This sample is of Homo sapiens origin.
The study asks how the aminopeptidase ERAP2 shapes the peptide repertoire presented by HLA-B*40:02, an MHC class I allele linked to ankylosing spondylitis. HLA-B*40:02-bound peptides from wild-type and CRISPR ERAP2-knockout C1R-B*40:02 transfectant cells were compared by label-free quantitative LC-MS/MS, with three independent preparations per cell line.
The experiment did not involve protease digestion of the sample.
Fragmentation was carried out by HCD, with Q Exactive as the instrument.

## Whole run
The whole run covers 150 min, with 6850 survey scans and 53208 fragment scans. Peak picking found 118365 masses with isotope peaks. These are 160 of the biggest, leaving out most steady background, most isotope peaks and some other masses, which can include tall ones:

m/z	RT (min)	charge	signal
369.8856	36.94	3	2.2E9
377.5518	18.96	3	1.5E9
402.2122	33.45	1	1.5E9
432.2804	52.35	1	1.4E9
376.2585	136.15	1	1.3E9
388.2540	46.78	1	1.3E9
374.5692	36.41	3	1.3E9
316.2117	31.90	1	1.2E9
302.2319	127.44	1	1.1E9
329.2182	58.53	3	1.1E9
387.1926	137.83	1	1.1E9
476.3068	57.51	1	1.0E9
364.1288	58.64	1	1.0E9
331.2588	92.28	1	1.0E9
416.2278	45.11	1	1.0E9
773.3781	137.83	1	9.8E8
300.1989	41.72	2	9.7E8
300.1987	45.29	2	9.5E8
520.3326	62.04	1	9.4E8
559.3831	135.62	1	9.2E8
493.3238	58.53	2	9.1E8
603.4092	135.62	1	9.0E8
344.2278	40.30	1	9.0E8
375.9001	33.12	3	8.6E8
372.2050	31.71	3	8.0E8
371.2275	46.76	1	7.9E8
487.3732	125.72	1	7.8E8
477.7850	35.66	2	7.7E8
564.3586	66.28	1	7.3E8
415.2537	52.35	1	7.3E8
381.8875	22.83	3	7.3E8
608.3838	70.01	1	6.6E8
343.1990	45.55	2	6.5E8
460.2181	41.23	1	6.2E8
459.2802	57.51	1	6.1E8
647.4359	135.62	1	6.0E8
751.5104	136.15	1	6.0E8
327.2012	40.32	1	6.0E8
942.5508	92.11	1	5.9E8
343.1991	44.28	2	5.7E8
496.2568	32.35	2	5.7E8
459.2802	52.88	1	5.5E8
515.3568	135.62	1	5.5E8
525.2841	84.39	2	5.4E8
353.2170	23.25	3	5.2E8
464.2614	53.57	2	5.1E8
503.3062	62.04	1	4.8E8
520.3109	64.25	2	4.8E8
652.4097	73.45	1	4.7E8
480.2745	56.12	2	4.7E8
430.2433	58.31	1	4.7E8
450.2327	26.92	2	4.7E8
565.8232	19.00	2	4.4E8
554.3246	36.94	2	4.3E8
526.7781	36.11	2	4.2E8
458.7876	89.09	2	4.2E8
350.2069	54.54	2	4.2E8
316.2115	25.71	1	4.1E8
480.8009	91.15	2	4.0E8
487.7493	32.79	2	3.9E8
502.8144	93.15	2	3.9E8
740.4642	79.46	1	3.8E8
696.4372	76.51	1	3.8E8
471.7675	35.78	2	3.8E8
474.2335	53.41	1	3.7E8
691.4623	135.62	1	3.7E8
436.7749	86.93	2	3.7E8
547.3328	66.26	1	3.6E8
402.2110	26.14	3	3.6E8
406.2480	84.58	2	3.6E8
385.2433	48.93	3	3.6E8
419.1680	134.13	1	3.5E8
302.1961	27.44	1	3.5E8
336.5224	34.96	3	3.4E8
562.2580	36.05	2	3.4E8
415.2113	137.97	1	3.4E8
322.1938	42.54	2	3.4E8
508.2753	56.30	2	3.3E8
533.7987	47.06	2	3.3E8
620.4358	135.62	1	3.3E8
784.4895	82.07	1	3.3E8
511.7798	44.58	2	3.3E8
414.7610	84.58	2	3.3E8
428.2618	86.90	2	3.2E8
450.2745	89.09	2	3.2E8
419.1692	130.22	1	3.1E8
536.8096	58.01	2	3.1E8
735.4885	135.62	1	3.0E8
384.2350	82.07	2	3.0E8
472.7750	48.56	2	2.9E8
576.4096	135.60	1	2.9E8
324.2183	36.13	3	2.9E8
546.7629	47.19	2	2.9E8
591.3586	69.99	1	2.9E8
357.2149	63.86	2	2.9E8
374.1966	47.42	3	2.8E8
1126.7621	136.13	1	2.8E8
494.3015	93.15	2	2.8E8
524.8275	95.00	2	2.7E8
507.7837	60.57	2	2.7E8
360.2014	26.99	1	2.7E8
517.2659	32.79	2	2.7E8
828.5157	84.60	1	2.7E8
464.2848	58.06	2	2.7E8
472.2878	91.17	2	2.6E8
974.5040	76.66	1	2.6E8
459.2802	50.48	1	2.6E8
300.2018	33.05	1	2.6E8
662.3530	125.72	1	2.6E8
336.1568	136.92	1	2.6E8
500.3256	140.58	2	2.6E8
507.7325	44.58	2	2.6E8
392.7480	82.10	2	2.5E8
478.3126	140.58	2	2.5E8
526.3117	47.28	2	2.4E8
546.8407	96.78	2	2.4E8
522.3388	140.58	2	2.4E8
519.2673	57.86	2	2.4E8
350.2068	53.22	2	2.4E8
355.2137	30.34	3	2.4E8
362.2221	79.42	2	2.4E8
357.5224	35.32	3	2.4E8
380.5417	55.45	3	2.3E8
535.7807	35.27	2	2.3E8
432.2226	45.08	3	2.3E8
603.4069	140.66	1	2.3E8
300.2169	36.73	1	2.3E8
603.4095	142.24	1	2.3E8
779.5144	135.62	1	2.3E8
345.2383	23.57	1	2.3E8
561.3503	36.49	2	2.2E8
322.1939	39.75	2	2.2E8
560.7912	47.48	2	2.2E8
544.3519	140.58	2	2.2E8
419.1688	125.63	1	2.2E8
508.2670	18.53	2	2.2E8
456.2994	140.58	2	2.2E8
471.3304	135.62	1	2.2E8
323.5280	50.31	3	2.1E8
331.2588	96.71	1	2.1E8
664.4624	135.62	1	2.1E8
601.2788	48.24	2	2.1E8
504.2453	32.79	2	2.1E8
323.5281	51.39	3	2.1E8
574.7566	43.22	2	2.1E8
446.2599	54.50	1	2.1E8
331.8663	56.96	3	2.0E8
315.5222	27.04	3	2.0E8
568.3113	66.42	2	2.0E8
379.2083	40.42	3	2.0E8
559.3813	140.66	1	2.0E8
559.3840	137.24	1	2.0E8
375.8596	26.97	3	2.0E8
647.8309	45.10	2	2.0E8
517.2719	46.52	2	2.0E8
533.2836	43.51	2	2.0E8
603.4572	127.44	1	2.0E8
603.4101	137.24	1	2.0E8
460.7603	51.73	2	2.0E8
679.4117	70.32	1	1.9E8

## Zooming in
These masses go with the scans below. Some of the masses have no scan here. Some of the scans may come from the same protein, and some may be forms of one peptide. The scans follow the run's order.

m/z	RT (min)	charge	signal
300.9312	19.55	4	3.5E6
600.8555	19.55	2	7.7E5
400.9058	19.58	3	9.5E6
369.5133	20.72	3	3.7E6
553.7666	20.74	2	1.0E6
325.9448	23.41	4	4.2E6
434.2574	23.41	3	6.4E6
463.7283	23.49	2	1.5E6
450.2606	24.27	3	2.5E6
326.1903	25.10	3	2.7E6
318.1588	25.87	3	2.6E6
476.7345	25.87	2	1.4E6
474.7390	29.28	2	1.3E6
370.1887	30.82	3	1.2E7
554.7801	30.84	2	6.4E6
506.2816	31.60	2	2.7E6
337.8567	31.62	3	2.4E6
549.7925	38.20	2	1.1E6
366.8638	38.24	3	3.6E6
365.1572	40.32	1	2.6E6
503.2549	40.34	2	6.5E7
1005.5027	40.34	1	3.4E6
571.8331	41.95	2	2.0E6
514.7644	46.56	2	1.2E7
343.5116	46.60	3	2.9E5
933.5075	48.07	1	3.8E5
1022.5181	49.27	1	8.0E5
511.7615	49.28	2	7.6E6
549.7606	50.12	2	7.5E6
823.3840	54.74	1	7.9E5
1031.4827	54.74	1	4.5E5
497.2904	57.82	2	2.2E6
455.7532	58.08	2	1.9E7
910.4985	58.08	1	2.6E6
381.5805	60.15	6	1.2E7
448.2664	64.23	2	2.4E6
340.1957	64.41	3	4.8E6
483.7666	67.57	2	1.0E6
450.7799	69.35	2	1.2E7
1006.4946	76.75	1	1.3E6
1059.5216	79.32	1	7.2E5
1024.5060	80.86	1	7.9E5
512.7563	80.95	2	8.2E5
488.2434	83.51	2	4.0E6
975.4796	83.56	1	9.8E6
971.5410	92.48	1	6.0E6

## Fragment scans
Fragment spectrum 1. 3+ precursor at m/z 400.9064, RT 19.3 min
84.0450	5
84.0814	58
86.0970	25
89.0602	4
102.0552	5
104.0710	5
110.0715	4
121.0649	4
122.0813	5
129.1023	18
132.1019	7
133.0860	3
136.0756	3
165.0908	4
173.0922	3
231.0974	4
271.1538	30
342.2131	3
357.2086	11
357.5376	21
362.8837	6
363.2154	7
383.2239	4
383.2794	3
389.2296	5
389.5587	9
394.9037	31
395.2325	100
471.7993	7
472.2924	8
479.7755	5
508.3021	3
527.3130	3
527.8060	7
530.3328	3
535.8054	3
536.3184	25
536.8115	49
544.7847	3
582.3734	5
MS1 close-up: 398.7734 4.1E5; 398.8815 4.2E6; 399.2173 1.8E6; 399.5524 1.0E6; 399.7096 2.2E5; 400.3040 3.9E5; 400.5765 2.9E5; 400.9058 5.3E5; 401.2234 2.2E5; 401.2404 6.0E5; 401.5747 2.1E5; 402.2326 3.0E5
Candidates, best first:
  KEREKERIL	0.98
Protein: Eukaryotic translation initiation factor 3 subunit A (EIF3A, Q14152)
Fragment ions:
* 395.2325 = p-17^3
* 84.0814 = immonium K-17
* 536.8115 = y(8)^2
* 394.9037 = p-18^3
* 86.0970 = immonium L/I
* 472.2924 = y(7)^2
* 132.1019 = y(1)
* 527.8060 = y(8)-18^2
* 102.0552 = immonium E
* 84.0450 = immonium E-18
* 121.0649 = b(2)-17^2
* 530.3328 = y(4)
* 383.2794 = y(3)-18

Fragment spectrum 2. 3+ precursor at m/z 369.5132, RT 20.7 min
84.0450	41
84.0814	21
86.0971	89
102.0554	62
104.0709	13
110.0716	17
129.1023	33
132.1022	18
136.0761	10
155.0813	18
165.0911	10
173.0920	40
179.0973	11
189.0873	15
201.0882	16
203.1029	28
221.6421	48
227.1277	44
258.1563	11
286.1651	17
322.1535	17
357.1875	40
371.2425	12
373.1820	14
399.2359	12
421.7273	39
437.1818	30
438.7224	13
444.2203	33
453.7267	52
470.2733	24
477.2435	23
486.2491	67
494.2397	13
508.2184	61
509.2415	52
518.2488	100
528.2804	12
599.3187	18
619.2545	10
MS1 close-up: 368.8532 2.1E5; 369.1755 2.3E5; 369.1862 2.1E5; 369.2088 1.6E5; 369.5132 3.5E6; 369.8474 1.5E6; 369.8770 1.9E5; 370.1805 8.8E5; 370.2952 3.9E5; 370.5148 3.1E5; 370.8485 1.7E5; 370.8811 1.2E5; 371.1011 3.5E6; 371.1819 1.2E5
Candidates, best first:
  AERLEADRM[+15.9949]	0.99
Protein: Ezrin (EZR, P15311)
Fragment ions:
* 518.2488 = y(8)^2
* 86.0971 = immonium L/I
* 486.2491 = y(8)-64^2
* 102.0554 = immonium E
* 508.2184 = y(4)
* 453.7267 = y(7)^2
* 509.2415 = y(8)-18^2
* 227.1277 = b(4)-17^2
* 84.0450 = immonium E-18
* 173.0920 = a(2)
* 357.1875 = b(3)
* 421.7273 = y(7)-64^2
* 444.2203 = y(4)-64
* 437.1818 = y(3)
* 470.2733 = b(4)
* 599.3187 = b(5)
* 322.1535 = y(2)
* 201.0882 = b(2)
* 373.1820 = y(3)-64
* 399.2359 = int. ERL
* 528.2804 = int. ERLE
* 179.0973 = b(3)^2
* 258.1563 = y(2)-64
* 619.2545 = y(5)-18

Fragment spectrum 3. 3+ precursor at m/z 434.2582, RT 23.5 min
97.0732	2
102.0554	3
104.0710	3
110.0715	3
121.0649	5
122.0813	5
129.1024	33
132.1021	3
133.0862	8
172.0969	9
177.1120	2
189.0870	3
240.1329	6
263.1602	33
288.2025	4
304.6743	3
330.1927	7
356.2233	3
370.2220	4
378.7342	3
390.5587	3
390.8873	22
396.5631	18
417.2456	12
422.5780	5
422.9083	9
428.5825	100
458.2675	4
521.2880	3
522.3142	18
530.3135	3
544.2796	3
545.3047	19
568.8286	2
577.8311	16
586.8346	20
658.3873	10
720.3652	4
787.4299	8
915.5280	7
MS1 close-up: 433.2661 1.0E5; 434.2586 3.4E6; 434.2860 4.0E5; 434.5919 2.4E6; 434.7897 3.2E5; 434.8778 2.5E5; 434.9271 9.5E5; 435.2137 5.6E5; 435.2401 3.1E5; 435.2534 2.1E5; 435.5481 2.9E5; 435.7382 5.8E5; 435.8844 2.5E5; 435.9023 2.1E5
Candidates, best first:
  KEKKELQERL	0.99
Protein: Eukaryotic translation initiation factor 3 subunit A (EIF3A, Q14152)
Fragment ions:
* 428.5825 = p-17^3
* 586.8346 = y(9)^2
* 545.3047 = y(4)
* 522.3142 = y(8)^2
* 577.8311 = y(9)-18^2
* 417.2456 = y(3)
* 658.3873 = y(5)
* 787.4299 = y(6)
* 915.5280 = y(7)
* 240.1329 = b(2)-18
* 121.0649 = b(2)-17^2
* 458.2675 = y(7)^2
* 370.2220 = b(6)-17^2
* 288.2025 = y(2)
* 132.1021 = y(1)
* 102.0554 = immonium E
* 378.7342 = b(6)^2

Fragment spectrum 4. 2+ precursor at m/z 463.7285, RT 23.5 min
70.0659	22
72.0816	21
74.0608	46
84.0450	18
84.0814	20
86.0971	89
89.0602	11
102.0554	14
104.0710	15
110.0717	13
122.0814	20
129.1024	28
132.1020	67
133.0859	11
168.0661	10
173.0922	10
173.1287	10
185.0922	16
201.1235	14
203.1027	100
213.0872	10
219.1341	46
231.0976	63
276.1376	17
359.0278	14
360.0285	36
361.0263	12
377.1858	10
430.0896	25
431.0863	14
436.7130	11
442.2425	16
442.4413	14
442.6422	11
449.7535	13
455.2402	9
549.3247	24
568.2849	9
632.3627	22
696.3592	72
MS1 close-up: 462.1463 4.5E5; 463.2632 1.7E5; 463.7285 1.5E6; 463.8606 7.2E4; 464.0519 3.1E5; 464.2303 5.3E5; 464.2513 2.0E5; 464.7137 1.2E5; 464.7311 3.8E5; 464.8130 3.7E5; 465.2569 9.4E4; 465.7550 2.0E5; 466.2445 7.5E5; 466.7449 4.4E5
Candidates, best first:
  TEM[+15.9949]KTTSL	0.99
Protein: Serine/threonine-protein kinase SMG1 (SMG1, Q96Q15)
Fragment ions:
* 203.1027 = a(2)
* 86.0971 = immonium L/I
* 696.3592 = y(6)
* 132.1020 = y(1)
* 231.0976 = b(2)
* 219.1341 = y(2)
* 74.0608 = a(1)
* 549.3247 = y(5)
* 632.3627 = y(6)-64
* 84.0814 = immonium K-17
* 84.0450 = immonium E-18
* 276.1376 = int. M[+15.9949]K
* 102.0554 = immonium E
* 201.1235 = y(2)-18
* 213.0872 = b(2)-18
* 377.1858 = int. M[+15.9949]KT

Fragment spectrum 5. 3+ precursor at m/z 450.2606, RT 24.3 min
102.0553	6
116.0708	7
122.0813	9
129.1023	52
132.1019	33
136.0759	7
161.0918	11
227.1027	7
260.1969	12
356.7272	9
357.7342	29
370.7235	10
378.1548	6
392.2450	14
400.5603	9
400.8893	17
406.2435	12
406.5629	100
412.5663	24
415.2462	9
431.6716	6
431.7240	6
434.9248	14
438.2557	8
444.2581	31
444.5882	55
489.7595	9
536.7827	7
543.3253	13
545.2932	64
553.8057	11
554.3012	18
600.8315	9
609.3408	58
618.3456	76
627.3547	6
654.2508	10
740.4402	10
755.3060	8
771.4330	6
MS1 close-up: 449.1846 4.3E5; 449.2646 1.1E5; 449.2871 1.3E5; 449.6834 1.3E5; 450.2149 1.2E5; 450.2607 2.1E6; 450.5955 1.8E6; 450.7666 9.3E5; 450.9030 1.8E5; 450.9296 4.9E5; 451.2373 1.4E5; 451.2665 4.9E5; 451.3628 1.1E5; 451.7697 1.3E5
Candidates, best first:
  LKWRNYEVKL	0.75
Fragment ions:
* 618.3456 = y(9)^2
* 545.2932 = b(8)^2
* 609.3408 = b(9)^2
* 444.5882 = p-17^3
* 132.1019 = y(1)
* 444.2581 = p-18^3
* 412.5663 = y(9)^3
* 554.3012 = y(8)^2
* 260.1969 = y(2)
* 600.8315 = b(9)-17^2
* 136.0759 = immonium Y
* 536.7827 = b(8)-17^2
* 102.0553 = immonium E

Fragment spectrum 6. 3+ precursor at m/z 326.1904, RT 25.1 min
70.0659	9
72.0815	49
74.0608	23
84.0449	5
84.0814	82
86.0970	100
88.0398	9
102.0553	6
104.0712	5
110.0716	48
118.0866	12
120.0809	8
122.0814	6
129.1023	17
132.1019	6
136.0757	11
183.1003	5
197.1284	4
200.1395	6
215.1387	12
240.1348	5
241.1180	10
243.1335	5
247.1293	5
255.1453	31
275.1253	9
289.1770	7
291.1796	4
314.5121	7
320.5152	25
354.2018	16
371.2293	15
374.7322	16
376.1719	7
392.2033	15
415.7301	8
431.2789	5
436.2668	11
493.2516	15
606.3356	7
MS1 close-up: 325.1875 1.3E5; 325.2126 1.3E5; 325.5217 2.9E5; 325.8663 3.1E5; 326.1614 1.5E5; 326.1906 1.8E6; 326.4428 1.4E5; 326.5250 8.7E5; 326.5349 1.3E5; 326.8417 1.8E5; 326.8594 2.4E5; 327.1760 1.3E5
Candidates, best first:
  KELLTHHV	0.99
Protein: General transcription factor IIH subunit 2 (GTF2H2, Q13888)
Fragment ions:
* 86.0970 = immonium L/I
* 84.0814 = immonium K-17
* 72.0815 = immonium V
* 110.0716 = immonium H
* 255.1453 = y(2)
* 320.5152 = p-17^3
* 74.0608 = immonium T
* 354.2018 = b(3)-17
* 371.2293 = b(3)
* 392.2033 = y(3)
* 493.2516 = y(4)
* 215.1387 = int. LT
* 118.0866 = y(1)
* 241.1180 = b(2)-17
* 275.1253 = int. HH
* 415.7301 = y(7)-18^2
* 376.1719 = int. THH
* 606.3356 = y(5)
* 102.0553 = immonium E
* 247.1293 = y(4)^2
* 84.0449 = immonium E-18
* 240.1348 = b(2)-18
* 243.1335 = int. EL
* 197.1284 = int. LT-18

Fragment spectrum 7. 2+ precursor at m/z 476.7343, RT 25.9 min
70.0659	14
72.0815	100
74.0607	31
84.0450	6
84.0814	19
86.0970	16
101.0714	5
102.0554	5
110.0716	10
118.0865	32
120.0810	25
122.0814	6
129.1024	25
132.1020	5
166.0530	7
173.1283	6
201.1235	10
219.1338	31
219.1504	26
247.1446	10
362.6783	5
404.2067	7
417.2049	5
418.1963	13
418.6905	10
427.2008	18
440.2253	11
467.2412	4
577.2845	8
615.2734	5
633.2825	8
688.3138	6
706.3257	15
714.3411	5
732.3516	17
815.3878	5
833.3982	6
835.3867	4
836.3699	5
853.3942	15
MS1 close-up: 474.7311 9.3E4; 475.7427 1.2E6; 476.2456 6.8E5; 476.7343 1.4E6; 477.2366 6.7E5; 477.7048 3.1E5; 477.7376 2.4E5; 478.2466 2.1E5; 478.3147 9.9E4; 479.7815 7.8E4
Candidates, best first:
  VFEHHGQV	0.99
Protein: General transcription factor IIH subunit 2 (GTF2H2, Q13888) (or a close relative)
Fragment ions:
* 72.0815 = immonium V
* 118.0865 = y(1)
* 219.1504 = a(2)
* 120.0810 = immonium F
* 427.2008 = y(7)^2
* 706.3257 = y(6)
* 853.3942 = y(7)
* 418.1963 = b(7)^2
* 440.2253 = y(4)
* 418.6905 = y(7)-17^2
* 247.1446 = b(2)
* 110.0716 = immonium H
* 577.2845 = y(5)
* 688.3138 = y(6)-18
* 84.0450 = immonium E-18
* 102.0554 = immonium E
* 101.0714 = immonium Q
* 836.3699 = y(7)-17
* 835.3867 = b(7)

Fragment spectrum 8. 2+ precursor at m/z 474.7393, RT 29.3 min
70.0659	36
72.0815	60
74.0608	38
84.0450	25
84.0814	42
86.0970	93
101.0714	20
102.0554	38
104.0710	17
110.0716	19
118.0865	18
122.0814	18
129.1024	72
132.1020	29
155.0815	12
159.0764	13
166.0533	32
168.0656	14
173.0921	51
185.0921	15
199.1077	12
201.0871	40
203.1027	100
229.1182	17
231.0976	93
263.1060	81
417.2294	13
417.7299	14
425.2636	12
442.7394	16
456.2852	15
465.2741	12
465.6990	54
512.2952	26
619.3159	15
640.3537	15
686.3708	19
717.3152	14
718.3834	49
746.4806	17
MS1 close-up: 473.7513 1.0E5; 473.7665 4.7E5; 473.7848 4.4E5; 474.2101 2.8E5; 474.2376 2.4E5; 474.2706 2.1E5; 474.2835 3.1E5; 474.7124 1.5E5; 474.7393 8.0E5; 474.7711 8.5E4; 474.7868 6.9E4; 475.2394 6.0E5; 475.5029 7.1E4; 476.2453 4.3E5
Candidates, best first:
  TEVKVEPM[+15.9949]	0.99
Protein: Kinetochore-associated protein DSN1 homolog (DSN1, Q9H410)
Fragment ions:
* 203.1027 = a(2)
* 231.0976 = b(2)
* 263.1060 = y(2)
* 72.0815 = immonium V
* 718.3834 = y(6)
* 84.0814 = immonium K-17
* 74.0608 = a(1)
* 102.0554 = immonium E
* 70.0659 = immonium P
* 166.0533 = y(1)
* 84.0450 = immonium E-18
* 686.3708 = b(6)
* 229.1182 = int. EV
* 442.7394 = p-64^2
* 619.3159 = y(5)
* 456.2852 = int. EVKV
* 199.1077 = y(2)-64

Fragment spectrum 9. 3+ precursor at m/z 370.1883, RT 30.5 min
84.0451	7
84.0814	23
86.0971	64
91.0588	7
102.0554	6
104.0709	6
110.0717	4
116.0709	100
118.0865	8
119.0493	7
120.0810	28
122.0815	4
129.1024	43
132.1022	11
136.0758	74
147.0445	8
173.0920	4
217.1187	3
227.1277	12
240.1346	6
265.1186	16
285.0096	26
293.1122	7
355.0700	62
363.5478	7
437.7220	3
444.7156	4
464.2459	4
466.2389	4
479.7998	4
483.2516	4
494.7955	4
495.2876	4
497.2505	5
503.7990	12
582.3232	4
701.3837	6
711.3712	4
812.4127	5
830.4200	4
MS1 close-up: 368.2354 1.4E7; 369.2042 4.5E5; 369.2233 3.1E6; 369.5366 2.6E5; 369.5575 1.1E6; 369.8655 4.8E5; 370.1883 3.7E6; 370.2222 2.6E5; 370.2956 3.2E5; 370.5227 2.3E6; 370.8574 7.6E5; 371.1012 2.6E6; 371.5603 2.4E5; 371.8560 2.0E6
Candidates, best first:
  YEKDDKLTP	0.85
Protein: Ezrin (EZR, P15311)
Fragment ions:
* 116.0709 = y(1)
* 136.0758 = immonium Y
* 86.0971 = immonium L/I
* 84.0814 = immonium K-17
* 265.1186 = a(2)
* 293.1122 = b(2)
* 84.0451 = immonium E-18
* 102.0554 = immonium E
* 497.2505 = b(8)^2
* 464.2459 = y(8)-18^2
* 217.1187 = y(2)
* 437.7220 = b(7)-18^2

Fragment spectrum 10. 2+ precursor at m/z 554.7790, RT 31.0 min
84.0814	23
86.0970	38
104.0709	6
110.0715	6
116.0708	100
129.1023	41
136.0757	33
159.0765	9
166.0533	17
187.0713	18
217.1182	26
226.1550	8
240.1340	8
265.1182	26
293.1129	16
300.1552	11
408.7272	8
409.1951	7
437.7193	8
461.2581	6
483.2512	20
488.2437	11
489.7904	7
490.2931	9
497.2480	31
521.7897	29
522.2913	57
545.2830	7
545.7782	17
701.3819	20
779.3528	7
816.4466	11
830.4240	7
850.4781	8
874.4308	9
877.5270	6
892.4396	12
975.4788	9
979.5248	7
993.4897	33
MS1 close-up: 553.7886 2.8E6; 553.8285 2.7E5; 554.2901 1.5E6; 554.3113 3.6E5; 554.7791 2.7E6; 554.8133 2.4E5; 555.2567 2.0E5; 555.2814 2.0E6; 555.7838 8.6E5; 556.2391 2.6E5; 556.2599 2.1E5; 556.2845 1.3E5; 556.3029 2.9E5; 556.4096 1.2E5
The same neutral mass as scan 9, at another charge and at about the same time. Shared peaks include that scan's b(2), b(8)^2, y(1) and y(2).
Candidates, best first:
  YEKDDKLTP	0.99
Protein: Ezrin (EZR, P15311)
Fragment ions:
* 116.0708 = y(1)
* 86.0970 = immonium L/I
* 993.4897 = b(8)
* 136.0757 = immonium Y
* 497.2480 = b(8)^2
* 265.1182 = a(2)
* 217.1182 = y(2)
* 84.0814 = immonium K-17
* 545.7782 = p-18^2
* 293.1129 = b(2)
* 892.4396 = b(7)
* 488.2437 = b(8)-18^2
* 816.4466 = y(7)
* 975.4788 = b(8)-18
* 874.4308 = b(7)-18
* 437.7193 = b(7)-18^2
* 408.7272 = y(7)^2
* 779.3528 = b(6)

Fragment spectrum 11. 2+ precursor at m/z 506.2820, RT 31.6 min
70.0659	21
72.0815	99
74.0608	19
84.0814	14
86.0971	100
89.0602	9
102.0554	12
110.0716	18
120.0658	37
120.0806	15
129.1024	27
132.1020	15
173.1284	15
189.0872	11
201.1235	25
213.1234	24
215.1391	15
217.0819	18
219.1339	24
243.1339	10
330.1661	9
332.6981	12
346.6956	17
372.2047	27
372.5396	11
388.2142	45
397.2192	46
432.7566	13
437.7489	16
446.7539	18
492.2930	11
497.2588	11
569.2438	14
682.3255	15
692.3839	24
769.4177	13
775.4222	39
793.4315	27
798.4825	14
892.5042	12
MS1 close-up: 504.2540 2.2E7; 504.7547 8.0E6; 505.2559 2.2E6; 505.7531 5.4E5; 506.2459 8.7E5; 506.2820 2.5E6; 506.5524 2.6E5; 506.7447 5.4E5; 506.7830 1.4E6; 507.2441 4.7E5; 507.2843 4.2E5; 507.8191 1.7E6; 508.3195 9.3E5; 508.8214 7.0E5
Candidates, best first:
  GEHRLVTVT	0.90
Protein: Tyrosine-protein kinase JAK3 (JAK3, P52333)
Fragment ions:
* 86.0971 = immonium L/I
* 72.0815 = immonium V
* 397.2192 = b(7)^2
* 388.2142 = b(7)-18^2
* 775.4222 = b(7)-18
* 120.0658 = y(1)
* 793.4315 = b(7)
* 201.1235 = y(2)-18
* 692.3839 = b(6)
* 219.1339 = y(2)
* 74.0608 = immonium T
* 110.0716 = immonium H
* 446.7539 = b(8)^2
* 346.6956 = b(6)^2
* 437.7489 = b(8)-18^2
* 102.0554 = y(1)-18
* 892.5042 = b(8)

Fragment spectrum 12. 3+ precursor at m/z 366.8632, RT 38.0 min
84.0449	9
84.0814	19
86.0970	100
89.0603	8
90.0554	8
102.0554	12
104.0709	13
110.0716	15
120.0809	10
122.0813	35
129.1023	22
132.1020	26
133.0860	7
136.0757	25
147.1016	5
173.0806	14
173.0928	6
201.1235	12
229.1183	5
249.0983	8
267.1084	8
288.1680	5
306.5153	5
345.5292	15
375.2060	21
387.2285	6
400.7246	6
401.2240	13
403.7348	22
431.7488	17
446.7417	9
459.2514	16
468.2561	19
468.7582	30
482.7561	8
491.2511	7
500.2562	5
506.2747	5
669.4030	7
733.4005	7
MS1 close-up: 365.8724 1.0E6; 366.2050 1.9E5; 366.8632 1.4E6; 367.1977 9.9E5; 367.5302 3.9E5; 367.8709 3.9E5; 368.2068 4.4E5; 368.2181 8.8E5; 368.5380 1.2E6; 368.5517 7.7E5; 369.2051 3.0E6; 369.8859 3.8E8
Candidates, best first:
  VEHNIRIM[+15.9949]A	0.99
Protein: 26S proteasome non-ATPase regulatory subunit 12 (PSMD12, O00232)
Fragment ions:
* 86.0970 = immonium L/I
* 375.2060 = b(6)^2
* 468.2561 = y(8)-64^2
* 431.7488 = b(7)^2
* 110.0716 = immonium H
* 345.5292 = p-64^3
* 201.1235 = a(2)
* 102.0554 = immonium E
* 84.0449 = immonium E-18
* 90.0554 = y(1)
* 733.4005 = y(6)
* 491.2511 = y(8)-18^2
* 669.4030 = y(6)-64
* 173.0928 = y(2)-64
* 500.2562 = y(8)^2
* 229.1183 = b(2)
* 506.2747 = y(4)

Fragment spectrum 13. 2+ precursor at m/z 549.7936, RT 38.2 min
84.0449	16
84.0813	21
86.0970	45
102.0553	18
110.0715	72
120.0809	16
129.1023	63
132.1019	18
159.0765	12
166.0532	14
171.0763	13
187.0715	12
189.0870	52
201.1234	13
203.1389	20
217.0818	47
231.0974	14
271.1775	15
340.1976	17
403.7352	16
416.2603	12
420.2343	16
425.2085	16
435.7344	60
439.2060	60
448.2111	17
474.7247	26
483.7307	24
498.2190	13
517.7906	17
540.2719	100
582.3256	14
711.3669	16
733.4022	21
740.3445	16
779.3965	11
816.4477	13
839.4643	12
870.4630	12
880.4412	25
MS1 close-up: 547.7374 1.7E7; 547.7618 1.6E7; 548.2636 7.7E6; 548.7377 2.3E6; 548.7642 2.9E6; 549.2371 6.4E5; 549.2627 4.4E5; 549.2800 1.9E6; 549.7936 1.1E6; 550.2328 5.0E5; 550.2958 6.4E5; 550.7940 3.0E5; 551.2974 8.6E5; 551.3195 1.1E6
Candidates, best first:
  VEHNMISRL	0.55
Protein: Probable helicase senataxin (SETX, Q7Z333), if the peptide is right
Fragment ions:
* 110.0715 = immonium H
* 435.7344 = y(7)^2
* 86.0970 = immonium L/I
* 733.4022 = y(6)
* 102.0553 = immonium E
* 132.1019 = y(1)
* 84.0449 = immonium E-18
* 271.1775 = y(2)-17
* 201.1234 = a(2)
* 870.4630 = y(7)

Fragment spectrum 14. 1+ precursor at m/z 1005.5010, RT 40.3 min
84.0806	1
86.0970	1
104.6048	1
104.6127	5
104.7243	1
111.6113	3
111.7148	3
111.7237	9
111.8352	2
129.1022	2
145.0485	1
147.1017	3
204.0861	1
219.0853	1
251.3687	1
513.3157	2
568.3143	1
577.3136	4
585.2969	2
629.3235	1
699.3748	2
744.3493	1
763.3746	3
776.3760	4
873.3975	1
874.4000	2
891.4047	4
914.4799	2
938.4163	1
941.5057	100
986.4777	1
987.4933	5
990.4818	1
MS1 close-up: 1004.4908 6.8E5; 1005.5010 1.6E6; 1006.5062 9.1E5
Candidates, best first:
  LEADRM[+15.9949]AAL	0.90
Protein: Ezrin (EZR, P15311)
Fragment ions:
* 941.5057 = p-64
* 987.4933 = p-18
* 577.3136 = y(5)
* 763.3746 = y(7)
* 699.3748 = y(7)-64
* 513.3157 = y(5)-64
* 874.4000 = b(8)
* 585.2969 = b(5)
* 86.0970 = immonium L/I

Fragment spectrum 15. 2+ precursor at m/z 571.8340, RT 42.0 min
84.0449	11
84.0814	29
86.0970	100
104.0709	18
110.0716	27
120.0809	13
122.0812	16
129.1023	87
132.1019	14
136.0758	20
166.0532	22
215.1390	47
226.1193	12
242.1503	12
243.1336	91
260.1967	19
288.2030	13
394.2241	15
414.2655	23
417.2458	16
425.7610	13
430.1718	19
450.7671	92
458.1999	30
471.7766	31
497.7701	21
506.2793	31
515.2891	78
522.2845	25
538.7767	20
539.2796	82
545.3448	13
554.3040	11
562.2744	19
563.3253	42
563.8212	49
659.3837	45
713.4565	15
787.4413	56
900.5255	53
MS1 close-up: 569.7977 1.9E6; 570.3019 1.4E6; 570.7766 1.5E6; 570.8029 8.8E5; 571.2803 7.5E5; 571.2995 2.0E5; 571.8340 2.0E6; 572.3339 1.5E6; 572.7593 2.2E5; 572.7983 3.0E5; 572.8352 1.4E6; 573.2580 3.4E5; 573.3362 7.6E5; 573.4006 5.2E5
Candidates, best first:
  LEIQNKERL	0.90
Protein: Centromere protein P (CENPP, Q6IPU0)
Fragment ions:
* 86.0970 = immonium L/I
* 450.7671 = y(7)^2
* 243.1336 = b(2)
* 515.2891 = y(8)^2
* 787.4413 = y(6)
* 900.5255 = y(7)
* 215.1390 = a(2)
* 659.3837 = y(5)
* 506.2793 = b(8)^2
* 84.0814 = immonium K-17
* 497.7701 = b(8)-17^2
* 417.2458 = y(3)
* 394.2241 = y(6)^2
* 132.1019 = y(1)
* 545.3448 = y(4)
* 288.2030 = y(2)
* 242.1503 = int. IQ
* 84.0449 = immonium E-18

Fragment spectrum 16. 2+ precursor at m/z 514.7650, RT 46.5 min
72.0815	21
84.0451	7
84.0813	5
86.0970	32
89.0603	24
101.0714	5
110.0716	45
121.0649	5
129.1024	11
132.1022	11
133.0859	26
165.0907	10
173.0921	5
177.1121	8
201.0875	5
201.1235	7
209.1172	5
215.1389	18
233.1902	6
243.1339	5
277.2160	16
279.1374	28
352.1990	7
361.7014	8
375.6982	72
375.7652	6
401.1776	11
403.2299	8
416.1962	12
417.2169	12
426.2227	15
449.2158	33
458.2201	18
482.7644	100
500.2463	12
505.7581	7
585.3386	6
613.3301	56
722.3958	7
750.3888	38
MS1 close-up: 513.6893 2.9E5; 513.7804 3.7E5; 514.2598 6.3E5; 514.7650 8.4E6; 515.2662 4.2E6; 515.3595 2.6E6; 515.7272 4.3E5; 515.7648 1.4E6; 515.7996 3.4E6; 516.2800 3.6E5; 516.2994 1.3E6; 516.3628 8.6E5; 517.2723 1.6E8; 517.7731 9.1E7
Candidates, best first:
  REDVIHM[+15.9949]L	0.99
Protein: Filamin-A-interacting protein 1 (FILIP1, Q7Z7B0)
Fragment ions:
* 482.7644 = p-64^2
* 375.6982 = b(6)^2
* 613.3301 = b(5)
* 110.0716 = immonium H
* 750.3888 = b(6)
* 449.2158 = b(7)^2
* 86.0970 = immonium L/I
* 279.1374 = y(2)
* 72.0815 = immonium V
* 215.1389 = y(2)-64
* 416.1962 = y(3)
* 500.2463 = b(4)
* 401.1776 = b(3)
* 132.1022 = y(1)
* 352.1990 = y(3)-64
* 505.7581 = p-18^2
* 722.3958 = a(6)
* 84.0451 = immonium E-18
* 585.3386 = a(5)

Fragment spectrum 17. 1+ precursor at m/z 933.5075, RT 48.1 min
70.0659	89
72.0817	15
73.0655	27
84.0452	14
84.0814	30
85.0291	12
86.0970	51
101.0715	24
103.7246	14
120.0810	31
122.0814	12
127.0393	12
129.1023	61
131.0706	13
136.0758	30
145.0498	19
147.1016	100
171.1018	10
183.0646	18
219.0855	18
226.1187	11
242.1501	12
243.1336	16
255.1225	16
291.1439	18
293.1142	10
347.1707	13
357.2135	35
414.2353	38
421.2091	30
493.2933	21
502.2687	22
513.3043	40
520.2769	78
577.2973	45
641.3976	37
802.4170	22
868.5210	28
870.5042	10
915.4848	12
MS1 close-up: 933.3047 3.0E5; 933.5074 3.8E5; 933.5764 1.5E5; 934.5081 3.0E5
Candidates, best first:
  YEKVGPQL	0.99
Protein: ATPase MORC2 (MORC2, Q9Y6X9)
Fragment ions:
* 70.0659 = immonium P
* 520.2769 = b(4)
* 86.0970 = immonium L/I
* 577.2973 = b(5)
* 513.3043 = y(5)
* 414.2353 = y(4)
* 641.3976 = y(6)
* 357.2135 = y(3)
* 136.0758 = immonium Y
* 84.0814 = immonium K-17
* 421.2091 = b(3)
* 101.0715 = immonium Q
* 802.4170 = b(7)
* 502.2687 = b(4)-18
* 72.0817 = immonium V
* 84.0452 = immonium E-18
* 242.1501 = y(2)-18
* 226.1187 = int. PQ
* 293.1142 = b(2)

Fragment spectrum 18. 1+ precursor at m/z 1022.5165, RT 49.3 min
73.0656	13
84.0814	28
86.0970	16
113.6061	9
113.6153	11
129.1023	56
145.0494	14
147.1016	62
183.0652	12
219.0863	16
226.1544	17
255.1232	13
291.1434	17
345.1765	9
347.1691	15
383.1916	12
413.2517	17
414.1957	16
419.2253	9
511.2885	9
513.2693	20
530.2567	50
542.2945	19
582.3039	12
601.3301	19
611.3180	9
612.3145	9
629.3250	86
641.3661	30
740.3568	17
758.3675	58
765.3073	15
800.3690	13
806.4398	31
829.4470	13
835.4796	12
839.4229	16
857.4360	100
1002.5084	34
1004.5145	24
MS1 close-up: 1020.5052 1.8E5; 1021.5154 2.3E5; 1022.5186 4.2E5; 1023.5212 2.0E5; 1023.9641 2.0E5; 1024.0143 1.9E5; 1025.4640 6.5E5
Candidates, best first:
  SEKGQVEVF	0.99
Protein: Glutamate-rich WD repeat-containing protein 1 (GRWD1, Q9BQ67)
Fragment ions:
* 857.4360 = b(8)
* 629.3250 = b(6)
* 758.3675 = b(7)
* 530.2567 = b(5)
* 806.4398 = y(7)
* 84.0814 = immonium K-17
* 601.3301 = a(6)
* 740.3568 = b(7)-18
* 413.2517 = int. KGQV
* 414.1957 = int. GQVE
* 839.4229 = b(8)-18
* 611.3180 = b(6)-18
* 345.1765 = b(3)

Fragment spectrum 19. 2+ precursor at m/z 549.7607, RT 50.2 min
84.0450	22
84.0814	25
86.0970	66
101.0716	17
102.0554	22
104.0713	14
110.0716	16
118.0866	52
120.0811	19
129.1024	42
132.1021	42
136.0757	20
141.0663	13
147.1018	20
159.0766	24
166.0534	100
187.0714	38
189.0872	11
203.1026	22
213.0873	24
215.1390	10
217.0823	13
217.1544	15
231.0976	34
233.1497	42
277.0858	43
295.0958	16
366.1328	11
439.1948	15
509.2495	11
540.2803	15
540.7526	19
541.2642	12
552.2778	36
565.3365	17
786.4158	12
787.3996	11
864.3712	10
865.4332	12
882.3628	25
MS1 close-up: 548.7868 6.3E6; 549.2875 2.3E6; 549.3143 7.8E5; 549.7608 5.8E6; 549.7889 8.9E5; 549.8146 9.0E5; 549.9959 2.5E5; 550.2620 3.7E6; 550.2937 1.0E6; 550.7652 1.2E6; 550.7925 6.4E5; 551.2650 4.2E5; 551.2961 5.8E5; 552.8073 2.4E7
Candidates, best first:
  QEKFSLAEM[+15.9949]	0.90
Protein: Cell division cycle protein 27 homolog (CDC27, P30260)
Fragment ions:
* 166.0534 = y(1)
* 86.0970 = immonium L/I
* 277.0858 = y(2)-18
* 231.0976 = y(2)-64
* 84.0814 = immonium K-17
* 102.0554 = immonium E
* 84.0450 = immonium E-18
* 120.0811 = immonium F
* 540.7526 = p-18^2
* 101.0716 = a(1)
* 295.0958 = y(2)
* 786.4158 = b(7)-18
* 787.3996 = b(7)-17
* 366.1328 = y(3)

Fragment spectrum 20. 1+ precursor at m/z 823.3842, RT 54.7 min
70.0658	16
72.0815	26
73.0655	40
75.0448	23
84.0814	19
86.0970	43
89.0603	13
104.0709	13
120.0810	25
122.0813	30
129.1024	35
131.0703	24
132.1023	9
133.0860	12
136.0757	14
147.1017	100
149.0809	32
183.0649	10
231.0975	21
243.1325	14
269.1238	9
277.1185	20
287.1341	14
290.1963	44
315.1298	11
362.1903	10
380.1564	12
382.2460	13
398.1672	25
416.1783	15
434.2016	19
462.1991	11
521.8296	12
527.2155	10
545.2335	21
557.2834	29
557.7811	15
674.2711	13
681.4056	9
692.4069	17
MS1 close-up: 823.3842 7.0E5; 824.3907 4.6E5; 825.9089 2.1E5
Candidates, best first:
  FEGGATEL	0.90
Protein: LIM domain-binding protein 1 (LDB1, Q86U70)
Fragment ions:
* 86.0970 = immonium L/I
* 120.0810 = immonium F
* 545.2335 = b(6)-18
* 277.1185 = b(2)
* 434.2016 = a(5)
* 243.1325 = y(2)-18
* 674.2711 = b(7)-18
* 462.1991 = b(5)
* 362.1903 = y(3)
* 132.1023 = y(1)

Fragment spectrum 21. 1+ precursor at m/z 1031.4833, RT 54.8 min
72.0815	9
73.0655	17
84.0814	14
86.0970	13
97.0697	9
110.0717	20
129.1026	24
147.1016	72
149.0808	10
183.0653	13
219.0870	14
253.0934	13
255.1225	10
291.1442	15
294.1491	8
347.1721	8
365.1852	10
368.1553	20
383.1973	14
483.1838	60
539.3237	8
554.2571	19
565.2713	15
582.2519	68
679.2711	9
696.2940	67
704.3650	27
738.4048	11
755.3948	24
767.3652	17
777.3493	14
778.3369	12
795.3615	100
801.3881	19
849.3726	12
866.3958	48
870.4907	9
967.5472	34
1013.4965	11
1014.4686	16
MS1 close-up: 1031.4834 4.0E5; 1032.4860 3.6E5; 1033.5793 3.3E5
Candidates, best first:
  TEHDVNVAF	0.99
Protein: Gamma-tubulin complex component 4 (TUBGCP4, Q9UGJ1)
Fragment ions:
* 795.3615 = b(7)
* 582.2519 = b(5)
* 696.2940 = b(6)
* 483.1838 = b(4)
* 866.3958 = b(8)
* 368.1553 = b(3)
* 110.0717 = immonium H
* 801.3881 = y(7)
* 554.2571 = a(5)
* 767.3652 = a(7)
* 777.3493 = b(7)-18
* 253.0934 = int. HD
* 778.3369 = b(7)-17
* 849.3726 = b(8)-17
* 679.2711 = b(6)-17
* 72.0815 = immonium V

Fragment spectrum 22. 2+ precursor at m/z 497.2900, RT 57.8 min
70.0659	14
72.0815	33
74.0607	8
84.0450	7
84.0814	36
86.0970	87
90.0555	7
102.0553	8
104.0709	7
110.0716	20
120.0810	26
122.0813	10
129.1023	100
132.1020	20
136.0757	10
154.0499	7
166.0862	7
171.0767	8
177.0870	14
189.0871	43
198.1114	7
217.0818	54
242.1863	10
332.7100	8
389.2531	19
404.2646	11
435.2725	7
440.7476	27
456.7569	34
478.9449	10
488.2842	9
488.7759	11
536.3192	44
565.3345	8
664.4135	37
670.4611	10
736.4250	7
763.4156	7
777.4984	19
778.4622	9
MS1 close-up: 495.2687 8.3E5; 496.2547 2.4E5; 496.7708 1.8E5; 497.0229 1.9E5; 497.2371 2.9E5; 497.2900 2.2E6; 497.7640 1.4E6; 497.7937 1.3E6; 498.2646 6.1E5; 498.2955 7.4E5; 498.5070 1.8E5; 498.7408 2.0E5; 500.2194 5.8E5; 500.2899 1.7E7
Candidates, best first:
  SELKTFRL	0.99
Protein: Protein NLRC5 (NLRC5, Q86WI3)
Fragment ions:
* 86.0970 = immonium L/I
* 217.0818 = b(2)
* 536.3192 = y(4)
* 189.0871 = a(2)
* 664.4135 = y(5)
* 84.0814 = immonium K-17
* 120.0810 = immonium F
* 132.1020 = y(1)
* 777.4984 = y(6)
* 389.2531 = y(6)^2
* 488.7759 = p-17^2
* 242.1863 = int. LK
* 488.2842 = p-18^2
* 74.0607 = immonium T
* 332.7100 = y(5)^2
* 102.0553 = immonium E
* 435.2725 = y(3)
* 84.0450 = immonium E-18

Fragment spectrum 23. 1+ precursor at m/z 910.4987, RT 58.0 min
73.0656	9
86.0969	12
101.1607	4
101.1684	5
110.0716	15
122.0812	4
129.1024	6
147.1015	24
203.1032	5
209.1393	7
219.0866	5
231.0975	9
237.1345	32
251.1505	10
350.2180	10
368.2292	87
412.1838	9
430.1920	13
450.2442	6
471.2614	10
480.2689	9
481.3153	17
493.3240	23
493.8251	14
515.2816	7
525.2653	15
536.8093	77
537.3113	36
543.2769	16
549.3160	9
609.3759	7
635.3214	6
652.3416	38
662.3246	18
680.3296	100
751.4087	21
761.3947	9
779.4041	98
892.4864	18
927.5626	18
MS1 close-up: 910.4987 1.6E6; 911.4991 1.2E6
Candidates, best first:
  TEAGALHVL	0.95
Protein: Tyrosine-protein kinase JAK3 (JAK3, P52333)
Fragment ions:
* 680.3296 = b(7)
* 779.4041 = b(8)
* 368.2292 = y(3)
* 652.3416 = a(7)
* 237.1345 = int. HV
* 751.4087 = a(8)
* 892.4864 = p-18
* 662.3246 = b(7)-18
* 481.3153 = y(4)
* 543.2769 = b(6)
* 525.2653 = b(6)-18
* 110.0716 = immonium H
* 430.1920 = b(5)
* 86.0969 = immonium L/I
* 251.1505 = int. LH
* 350.2180 = y(3)-18
* 761.3947 = b(8)-18
* 231.0975 = b(2)
* 412.1838 = b(5)-18
* 209.1393 = int. HV-28
* 609.3759 = y(6)
* 515.2816 = a(6)
* 203.1032 = a(2)

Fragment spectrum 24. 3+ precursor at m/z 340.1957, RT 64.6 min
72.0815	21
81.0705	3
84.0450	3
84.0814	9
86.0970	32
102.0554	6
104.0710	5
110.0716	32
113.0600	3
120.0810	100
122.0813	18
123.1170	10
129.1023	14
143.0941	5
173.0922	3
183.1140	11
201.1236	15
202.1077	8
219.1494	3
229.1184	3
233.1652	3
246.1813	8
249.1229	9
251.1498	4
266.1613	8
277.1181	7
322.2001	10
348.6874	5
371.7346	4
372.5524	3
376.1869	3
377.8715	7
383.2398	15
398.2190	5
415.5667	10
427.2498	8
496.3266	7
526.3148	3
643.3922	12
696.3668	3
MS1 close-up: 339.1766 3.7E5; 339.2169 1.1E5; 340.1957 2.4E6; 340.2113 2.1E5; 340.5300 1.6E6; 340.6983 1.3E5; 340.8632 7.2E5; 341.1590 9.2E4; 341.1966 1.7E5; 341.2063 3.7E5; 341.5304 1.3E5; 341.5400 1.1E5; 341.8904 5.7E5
Candidates, best first:
  FEVFIHKV	0.99
Protein: Ras-related GTP-binding protein C (RRAGC, Q9HB90) (or a close relative)
Fragment ions:
* 120.0810 = immonium F
* 86.0970 = immonium L/I
* 110.0716 = immonium H
* 72.0815 = immonium V
* 201.1236 = int. EV-28
* 383.2398 = y(3)
* 643.3922 = y(5)
* 322.2001 = y(5)^2
* 84.0814 = immonium K-17
* 249.1229 = a(2)
* 266.1613 = int. HK
* 246.1813 = y(2)
* 427.2498 = y(7)-18^2
* 496.3266 = y(4)
* 277.1181 = b(2)
* 102.0554 = immonium E
* 398.2190 = int. FIH
* 371.7346 = y(6)^2
* 251.1498 = int. IH
* 526.3148 = int. FIHK
* 229.1184 = int. EV
* 376.1869 = b(3)
* 84.0450 = immonium E-18

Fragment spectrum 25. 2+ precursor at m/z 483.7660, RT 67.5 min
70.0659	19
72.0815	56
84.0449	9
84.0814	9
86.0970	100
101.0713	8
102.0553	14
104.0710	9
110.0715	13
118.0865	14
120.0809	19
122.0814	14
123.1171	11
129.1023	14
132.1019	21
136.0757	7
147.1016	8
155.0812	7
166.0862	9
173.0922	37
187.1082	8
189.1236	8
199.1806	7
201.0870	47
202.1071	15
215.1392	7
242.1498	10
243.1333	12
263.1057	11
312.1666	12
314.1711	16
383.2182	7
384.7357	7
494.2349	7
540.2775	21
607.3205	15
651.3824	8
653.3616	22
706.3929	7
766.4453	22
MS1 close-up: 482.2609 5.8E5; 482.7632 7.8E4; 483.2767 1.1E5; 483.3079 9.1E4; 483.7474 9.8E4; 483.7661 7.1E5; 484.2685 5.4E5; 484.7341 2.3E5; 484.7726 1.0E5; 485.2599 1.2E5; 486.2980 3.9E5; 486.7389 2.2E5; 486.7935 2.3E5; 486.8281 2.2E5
Candidates, best first:
  AELLLDHGV	0.90
Protein: Protein phosphatase 1 regulatory inhibitor subunit 16B (PPP1R16B, Q96T49)
Fragment ions:
* 86.0970 = immonium L/I
* 72.0815 = immonium V
* 201.0870 = b(2)
* 173.0922 = a(2)
* 653.3616 = y(6)
* 766.4453 = y(7)
* 540.2775 = y(5)
* 314.1711 = b(3)
* 118.0865 = y(1)
* 102.0553 = immonium E
* 110.0715 = immonium H
* 243.1333 = int. EL
* 312.1666 = y(3)
* 84.0449 = immonium E-18
* 215.1392 = int. EL-28

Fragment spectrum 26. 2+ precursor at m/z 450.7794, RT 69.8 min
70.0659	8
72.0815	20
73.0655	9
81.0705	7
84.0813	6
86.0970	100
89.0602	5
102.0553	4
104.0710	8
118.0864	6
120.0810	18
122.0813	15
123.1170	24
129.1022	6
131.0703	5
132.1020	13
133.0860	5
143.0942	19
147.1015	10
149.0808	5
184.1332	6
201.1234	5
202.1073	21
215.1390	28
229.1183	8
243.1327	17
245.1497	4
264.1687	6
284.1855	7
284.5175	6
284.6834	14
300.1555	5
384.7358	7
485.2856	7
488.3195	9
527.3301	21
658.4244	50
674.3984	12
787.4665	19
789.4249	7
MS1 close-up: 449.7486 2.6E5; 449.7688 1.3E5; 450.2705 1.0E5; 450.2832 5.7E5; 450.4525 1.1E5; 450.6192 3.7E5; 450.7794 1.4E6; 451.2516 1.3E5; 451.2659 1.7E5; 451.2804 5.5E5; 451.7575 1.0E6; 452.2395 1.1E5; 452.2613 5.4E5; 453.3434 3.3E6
Candidates, best first:
  IEGIIRSL	0.90
  LEGIITRV	0.10
Protein: Serine/threonine-protein kinase SMG1 (SMG1, Q96Q15)
Fragment ions for the first candidate:
* 86.0970 = immonium L/I
* 658.4244 = y(6)
* 215.1390 = a(2)
* 787.4665 = y(7)
* 243.1327 = b(2)
* 132.1020 = y(1)
* 488.3195 = y(4)
* 300.1555 = b(3)
* 201.1234 = y(2)-18
* 102.0553 = immonium E

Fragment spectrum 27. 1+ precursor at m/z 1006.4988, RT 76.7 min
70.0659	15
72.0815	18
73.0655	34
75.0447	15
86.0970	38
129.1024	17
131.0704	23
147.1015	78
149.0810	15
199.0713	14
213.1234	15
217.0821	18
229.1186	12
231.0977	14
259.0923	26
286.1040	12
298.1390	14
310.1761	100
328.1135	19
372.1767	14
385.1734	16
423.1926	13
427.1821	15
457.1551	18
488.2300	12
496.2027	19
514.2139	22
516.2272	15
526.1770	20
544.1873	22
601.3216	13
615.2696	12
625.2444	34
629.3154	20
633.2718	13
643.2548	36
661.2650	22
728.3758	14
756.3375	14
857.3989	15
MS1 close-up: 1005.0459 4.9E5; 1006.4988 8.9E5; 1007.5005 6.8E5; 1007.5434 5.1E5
Candidates, best first:
  EESESVLTL	0.90
Protein: Serine/threonine-protein phosphatase 2B catalytic subunit beta isoform (PPP3CB, P16298) (or a close relative)
Fragment ions:
* 86.0970 = immonium L/I
* 643.2548 = b(6)-18
* 259.0923 = b(2)
* 544.1873 = b(5)-18
* 661.2650 = b(6)
* 72.0815 = immonium V
* 457.1551 = b(4)-18
* 857.3989 = b(8)-18
* 756.3375 = b(7)-18
* 231.0977 = a(2)
* 633.2718 = a(6)

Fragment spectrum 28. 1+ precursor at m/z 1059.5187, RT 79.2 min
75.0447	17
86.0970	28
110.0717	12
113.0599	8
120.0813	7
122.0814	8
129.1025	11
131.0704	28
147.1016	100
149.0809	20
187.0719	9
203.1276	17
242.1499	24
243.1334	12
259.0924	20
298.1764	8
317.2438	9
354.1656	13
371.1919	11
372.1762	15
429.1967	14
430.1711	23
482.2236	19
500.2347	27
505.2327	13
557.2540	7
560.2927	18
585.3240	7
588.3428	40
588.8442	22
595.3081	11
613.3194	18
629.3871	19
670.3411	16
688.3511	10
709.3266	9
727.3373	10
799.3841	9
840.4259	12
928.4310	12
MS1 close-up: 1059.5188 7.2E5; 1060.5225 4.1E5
Candidates, best first:
  EEIQLGEEL	0.99
Protein: Mitochondrial import receptor subunit TOM20 homolog (TOMM20, Q15388)
Fragment ions:
* 86.0970 = immonium L/I
* 500.2347 = b(4)
* 259.0924 = b(2)
* 482.2236 = b(4)-18
* 613.3194 = b(5)
* 560.2927 = y(5)
* 670.3411 = b(6)
* 372.1762 = b(3)
* 429.1967 = y(4)-18
* 928.4310 = b(8)
* 243.1334 = y(2)-18
* 371.1919 = int. EIQ
* 595.3081 = b(5)-18
* 688.3511 = y(6)
* 799.3841 = b(7)
* 585.3240 = a(5)

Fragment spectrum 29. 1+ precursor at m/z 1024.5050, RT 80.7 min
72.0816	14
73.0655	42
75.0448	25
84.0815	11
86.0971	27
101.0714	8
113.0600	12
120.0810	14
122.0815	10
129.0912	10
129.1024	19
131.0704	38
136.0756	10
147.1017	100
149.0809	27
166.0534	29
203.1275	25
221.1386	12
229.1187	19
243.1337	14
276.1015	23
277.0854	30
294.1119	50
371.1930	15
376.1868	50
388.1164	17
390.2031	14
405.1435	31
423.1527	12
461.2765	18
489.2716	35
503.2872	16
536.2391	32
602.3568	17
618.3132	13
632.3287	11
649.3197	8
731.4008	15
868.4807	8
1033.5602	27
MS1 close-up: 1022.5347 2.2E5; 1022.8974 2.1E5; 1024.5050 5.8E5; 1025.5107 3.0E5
Candidates, best first:
  VEFILEQM[+15.9949]	0.99
Protein: 26S proteasome non-ATPase regulatory subunit 12 (PSMD12, O00232)
Fragment ions:
* 294.1119 = y(2)
* 376.1868 = b(3)
* 489.2716 = b(4)
* 536.2391 = y(4)
* 405.1435 = y(3)-18
* 166.0534 = y(1)
* 86.0971 = immonium L/I
* 276.1015 = y(2)-18
* 229.1187 = b(2)
* 461.2765 = a(4)
* 602.3568 = b(5)
* 503.2872 = int. EFIL
* 731.4008 = b(6)
* 371.1930 = int. LEQ
* 390.2031 = int. EFI
* 72.0816 = immonium V
* 120.0810 = immonium F
* 423.1527 = y(3)
* 649.3197 = y(5)
* 101.0714 = immonium Q

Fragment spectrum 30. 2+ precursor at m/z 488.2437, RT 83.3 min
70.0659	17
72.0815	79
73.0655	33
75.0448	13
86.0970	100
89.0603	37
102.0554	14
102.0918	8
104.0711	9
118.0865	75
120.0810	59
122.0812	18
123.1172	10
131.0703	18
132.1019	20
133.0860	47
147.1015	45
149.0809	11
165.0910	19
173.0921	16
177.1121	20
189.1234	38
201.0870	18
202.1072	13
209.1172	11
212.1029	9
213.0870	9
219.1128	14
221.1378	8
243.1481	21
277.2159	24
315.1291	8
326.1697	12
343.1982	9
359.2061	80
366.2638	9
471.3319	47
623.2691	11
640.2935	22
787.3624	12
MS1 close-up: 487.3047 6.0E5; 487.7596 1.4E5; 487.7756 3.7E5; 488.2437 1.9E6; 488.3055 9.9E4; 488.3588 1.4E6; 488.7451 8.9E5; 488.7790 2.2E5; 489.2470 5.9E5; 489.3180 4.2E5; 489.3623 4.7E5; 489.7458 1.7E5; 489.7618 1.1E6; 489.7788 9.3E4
Candidates, best first:
  AENPDIFAV	0.99
Protein: High affinity cationic amino acid transporter 1 (SLC7A1, P30825)
Fragment ions:
* 86.0970 = immonium L/I
* 72.0815 = immonium V
* 118.0865 = y(1)
* 120.0810 = immonium F
* 189.1234 = y(2)
* 640.2935 = b(6)
* 201.0870 = b(2)
* 70.0659 = immonium P
* 173.0921 = a(2)
* 102.0554 = immonium E
* 219.1128 = int. FA
* 326.1697 = int. PDI
* 787.3624 = b(7)
* 623.2691 = b(6)-17
* 213.0870 = int. PD
* 212.1029 = int. NP
* 315.1291 = b(3)

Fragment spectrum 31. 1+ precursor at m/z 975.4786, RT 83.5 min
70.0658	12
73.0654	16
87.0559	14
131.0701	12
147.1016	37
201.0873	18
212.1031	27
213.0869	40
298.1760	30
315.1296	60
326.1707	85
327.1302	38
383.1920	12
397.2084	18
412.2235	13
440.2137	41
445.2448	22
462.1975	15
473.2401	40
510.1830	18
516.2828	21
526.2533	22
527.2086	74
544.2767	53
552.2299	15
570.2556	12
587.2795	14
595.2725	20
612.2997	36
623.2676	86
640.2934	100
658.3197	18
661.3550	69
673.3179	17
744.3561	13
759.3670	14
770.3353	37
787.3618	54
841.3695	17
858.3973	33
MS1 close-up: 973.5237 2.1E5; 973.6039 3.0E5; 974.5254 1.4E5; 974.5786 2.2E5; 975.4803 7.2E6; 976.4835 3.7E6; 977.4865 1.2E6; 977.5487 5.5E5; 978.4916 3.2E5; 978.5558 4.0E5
The same neutral mass as scan 30, at another charge and at about the same time. Shared peaks include that scan's b(2), b(3), b(6) and b(7).
Candidates, best first:
  AENPDIFAV	0.99
Protein: High affinity cationic amino acid transporter 1 (SLC7A1, P30825)
Fragment ions:
* 640.2934 = b(6)
* 623.2676 = b(6)-17
* 326.1707 = int. PDI
* 527.2086 = b(5)
* 661.3550 = y(6)
* 315.1296 = b(3)
* 787.3618 = b(7)
* 544.2767 = int. PDIFA
* 440.2137 = int. NPDI
* 473.2401 = int. PDIF
* 213.0869 = int. PD
* 327.1302 = int. NPD
* 770.3353 = b(7)-17
* 612.2997 = a(6)
* 858.3973 = b(8)
* 212.1031 = int. NP
* 201.0873 = b(2)
* 510.1830 = b(5)-17
* 841.3695 = b(8)-17
* 759.3670 = a(7)
* 87.0559 = immonium N
* 70.0658 = immonium P

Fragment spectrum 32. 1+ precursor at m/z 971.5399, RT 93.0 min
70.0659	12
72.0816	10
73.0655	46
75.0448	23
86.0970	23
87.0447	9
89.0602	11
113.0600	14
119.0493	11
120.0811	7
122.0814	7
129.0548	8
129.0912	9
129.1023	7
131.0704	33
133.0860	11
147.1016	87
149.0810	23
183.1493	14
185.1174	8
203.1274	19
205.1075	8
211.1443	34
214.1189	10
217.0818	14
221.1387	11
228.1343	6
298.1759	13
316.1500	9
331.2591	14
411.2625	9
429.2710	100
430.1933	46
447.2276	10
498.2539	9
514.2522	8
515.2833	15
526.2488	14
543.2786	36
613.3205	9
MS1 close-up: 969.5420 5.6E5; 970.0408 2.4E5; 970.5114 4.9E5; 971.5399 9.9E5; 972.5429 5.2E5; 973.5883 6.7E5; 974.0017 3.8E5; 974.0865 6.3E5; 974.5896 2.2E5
Candidates, best first:
  SEVNIPLSL	0.99
Protein: CCR4-NOT transcription complex subunit 3 (CNOT3, O75175)
Fragment ions:
* 429.2710 = y(4)
* 430.1933 = b(4)
* 543.2786 = b(5)
* 86.0970 = immonium L/I
* 515.2833 = a(5)
* 526.2488 = b(5)-17
* 217.0818 = b(2)
* 298.1759 = int. PLS
* 70.0659 = immonium P
* 72.0816 = immonium V
* 316.1500 = b(3)
* 411.2625 = y(4)-18

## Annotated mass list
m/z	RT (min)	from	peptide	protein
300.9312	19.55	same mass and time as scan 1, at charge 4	KEREKERIL	EIF3A
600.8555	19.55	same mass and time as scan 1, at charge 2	KEREKERIL	EIF3A
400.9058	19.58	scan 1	KEREKERIL	EIF3A
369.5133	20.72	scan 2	AERLEADRM[+15.9949]	EZR
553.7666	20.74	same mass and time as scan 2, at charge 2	AERLEADRM[+15.9949]	EZR
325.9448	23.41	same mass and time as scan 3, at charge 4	KEKKELQERL	EIF3A
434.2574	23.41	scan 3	KEKKELQERL	EIF3A
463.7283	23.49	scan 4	TEM[+15.9949]KTTSL	SMG1
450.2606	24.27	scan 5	LKWRNYEVKL (uncertain)	-
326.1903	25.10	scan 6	KELLTHHV	GTF2H2
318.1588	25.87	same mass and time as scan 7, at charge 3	VFEHHGQV	GTF2H2 (or a close relative)
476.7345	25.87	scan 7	VFEHHGQV	GTF2H2 (or a close relative)
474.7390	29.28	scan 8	TEVKVEPM[+15.9949]	DSN1
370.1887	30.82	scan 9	YEKDDKLTP	EZR
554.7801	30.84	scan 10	YEKDDKLTP	EZR
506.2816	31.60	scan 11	GEHRLVTVT	JAK3
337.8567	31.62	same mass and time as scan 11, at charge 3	GEHRLVTVT	JAK3
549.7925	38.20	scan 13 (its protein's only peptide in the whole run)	VEHNMISRL (uncertain)	SETX, if the peptide is right (rests on one peptide)
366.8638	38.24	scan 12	VEHNIRIM[+15.9949]A	PSMD12
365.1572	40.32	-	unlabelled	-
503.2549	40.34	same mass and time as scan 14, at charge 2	LEADRM[+15.9949]AAL	EZR
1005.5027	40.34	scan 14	LEADRM[+15.9949]AAL	EZR
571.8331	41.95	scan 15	LEIQNKERL	CENPP
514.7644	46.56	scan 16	REDVIHM[+15.9949]L	FILIP1
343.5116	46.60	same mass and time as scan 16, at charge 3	REDVIHM[+15.9949]L	FILIP1
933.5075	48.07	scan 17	YEKVGPQL	MORC2
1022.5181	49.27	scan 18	SEKGQVEVF	GRWD1
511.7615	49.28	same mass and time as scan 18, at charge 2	SEKGQVEVF	GRWD1
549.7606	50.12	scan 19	QEKFSLAEM[+15.9949]	CDC27
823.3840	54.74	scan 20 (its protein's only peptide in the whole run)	FEGGATEL	LDB1 (rests on one peptide)
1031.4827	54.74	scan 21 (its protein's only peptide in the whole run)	TEHDVNVAF	TUBGCP4 (rests on one peptide)
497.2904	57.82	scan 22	SELKTFRL	NLRC5
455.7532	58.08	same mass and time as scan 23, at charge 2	TEAGALHVL	JAK3
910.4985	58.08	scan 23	TEAGALHVL	JAK3
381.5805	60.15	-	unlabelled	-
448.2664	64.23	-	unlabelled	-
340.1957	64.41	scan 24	FEVFIHKV	RRAGC (or a close relative)
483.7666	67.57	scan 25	AELLLDHGV	PPP1R16B
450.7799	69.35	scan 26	IEGIIRSL	SMG1
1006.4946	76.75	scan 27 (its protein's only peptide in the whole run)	EESESVLTL	PPP3CB (or a close relative) (rests on one peptide)
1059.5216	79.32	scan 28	EEIQLGEEL	TOMM20
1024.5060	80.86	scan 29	VEFILEQM[+15.9949]	PSMD12
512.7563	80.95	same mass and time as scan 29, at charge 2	VEFILEQM[+15.9949]	PSMD12
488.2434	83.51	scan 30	AENPDIFAV	SLC7A1
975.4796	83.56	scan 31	AENPDIFAV	SLC7A1
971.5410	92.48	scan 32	SEVNIPLSL	CNOT3

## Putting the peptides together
- Scans 1 and 3: 2 peptides of Eukaryotic translation initiation factor 3 subunit A (EIF3A, Q14152). These scans cover residues 617-625 and 679-688 of its 1382 residues.
- Scans 2, 9, 10 and 14: 3 peptides of Ezrin (EZR, P15311). These scans cover residues 228-236 and 386-397 of its 586 residues.
- Scans 4 and 26: 2 peptides of Serine/threonine-protein kinase SMG1 (SMG1, Q96Q15). These scans cover residues 943-950 and 1056-1063 of its 3661 residues.
- Scans 6 and 7: 2 peptides of General transcription factor IIH subunit 2 (GTF2H2, Q13888). These scans cover residues 46-53 and 229-236 of its 395 residues. 1 of the peptides could also come from a close relative.
- Scans 11 and 23: 2 peptides of Tyrosine-protein kinase JAK3 (JAK3, P52333). These scans cover residues 21-29 and 313-321 of its 1124 residues.
- Scans 12 and 29: 2 peptides of 26S proteasome non-ATPase regulatory subunit 12 (PSMD12, O00232). These scans cover residues 183-190 and 359-367 of its 456 residues.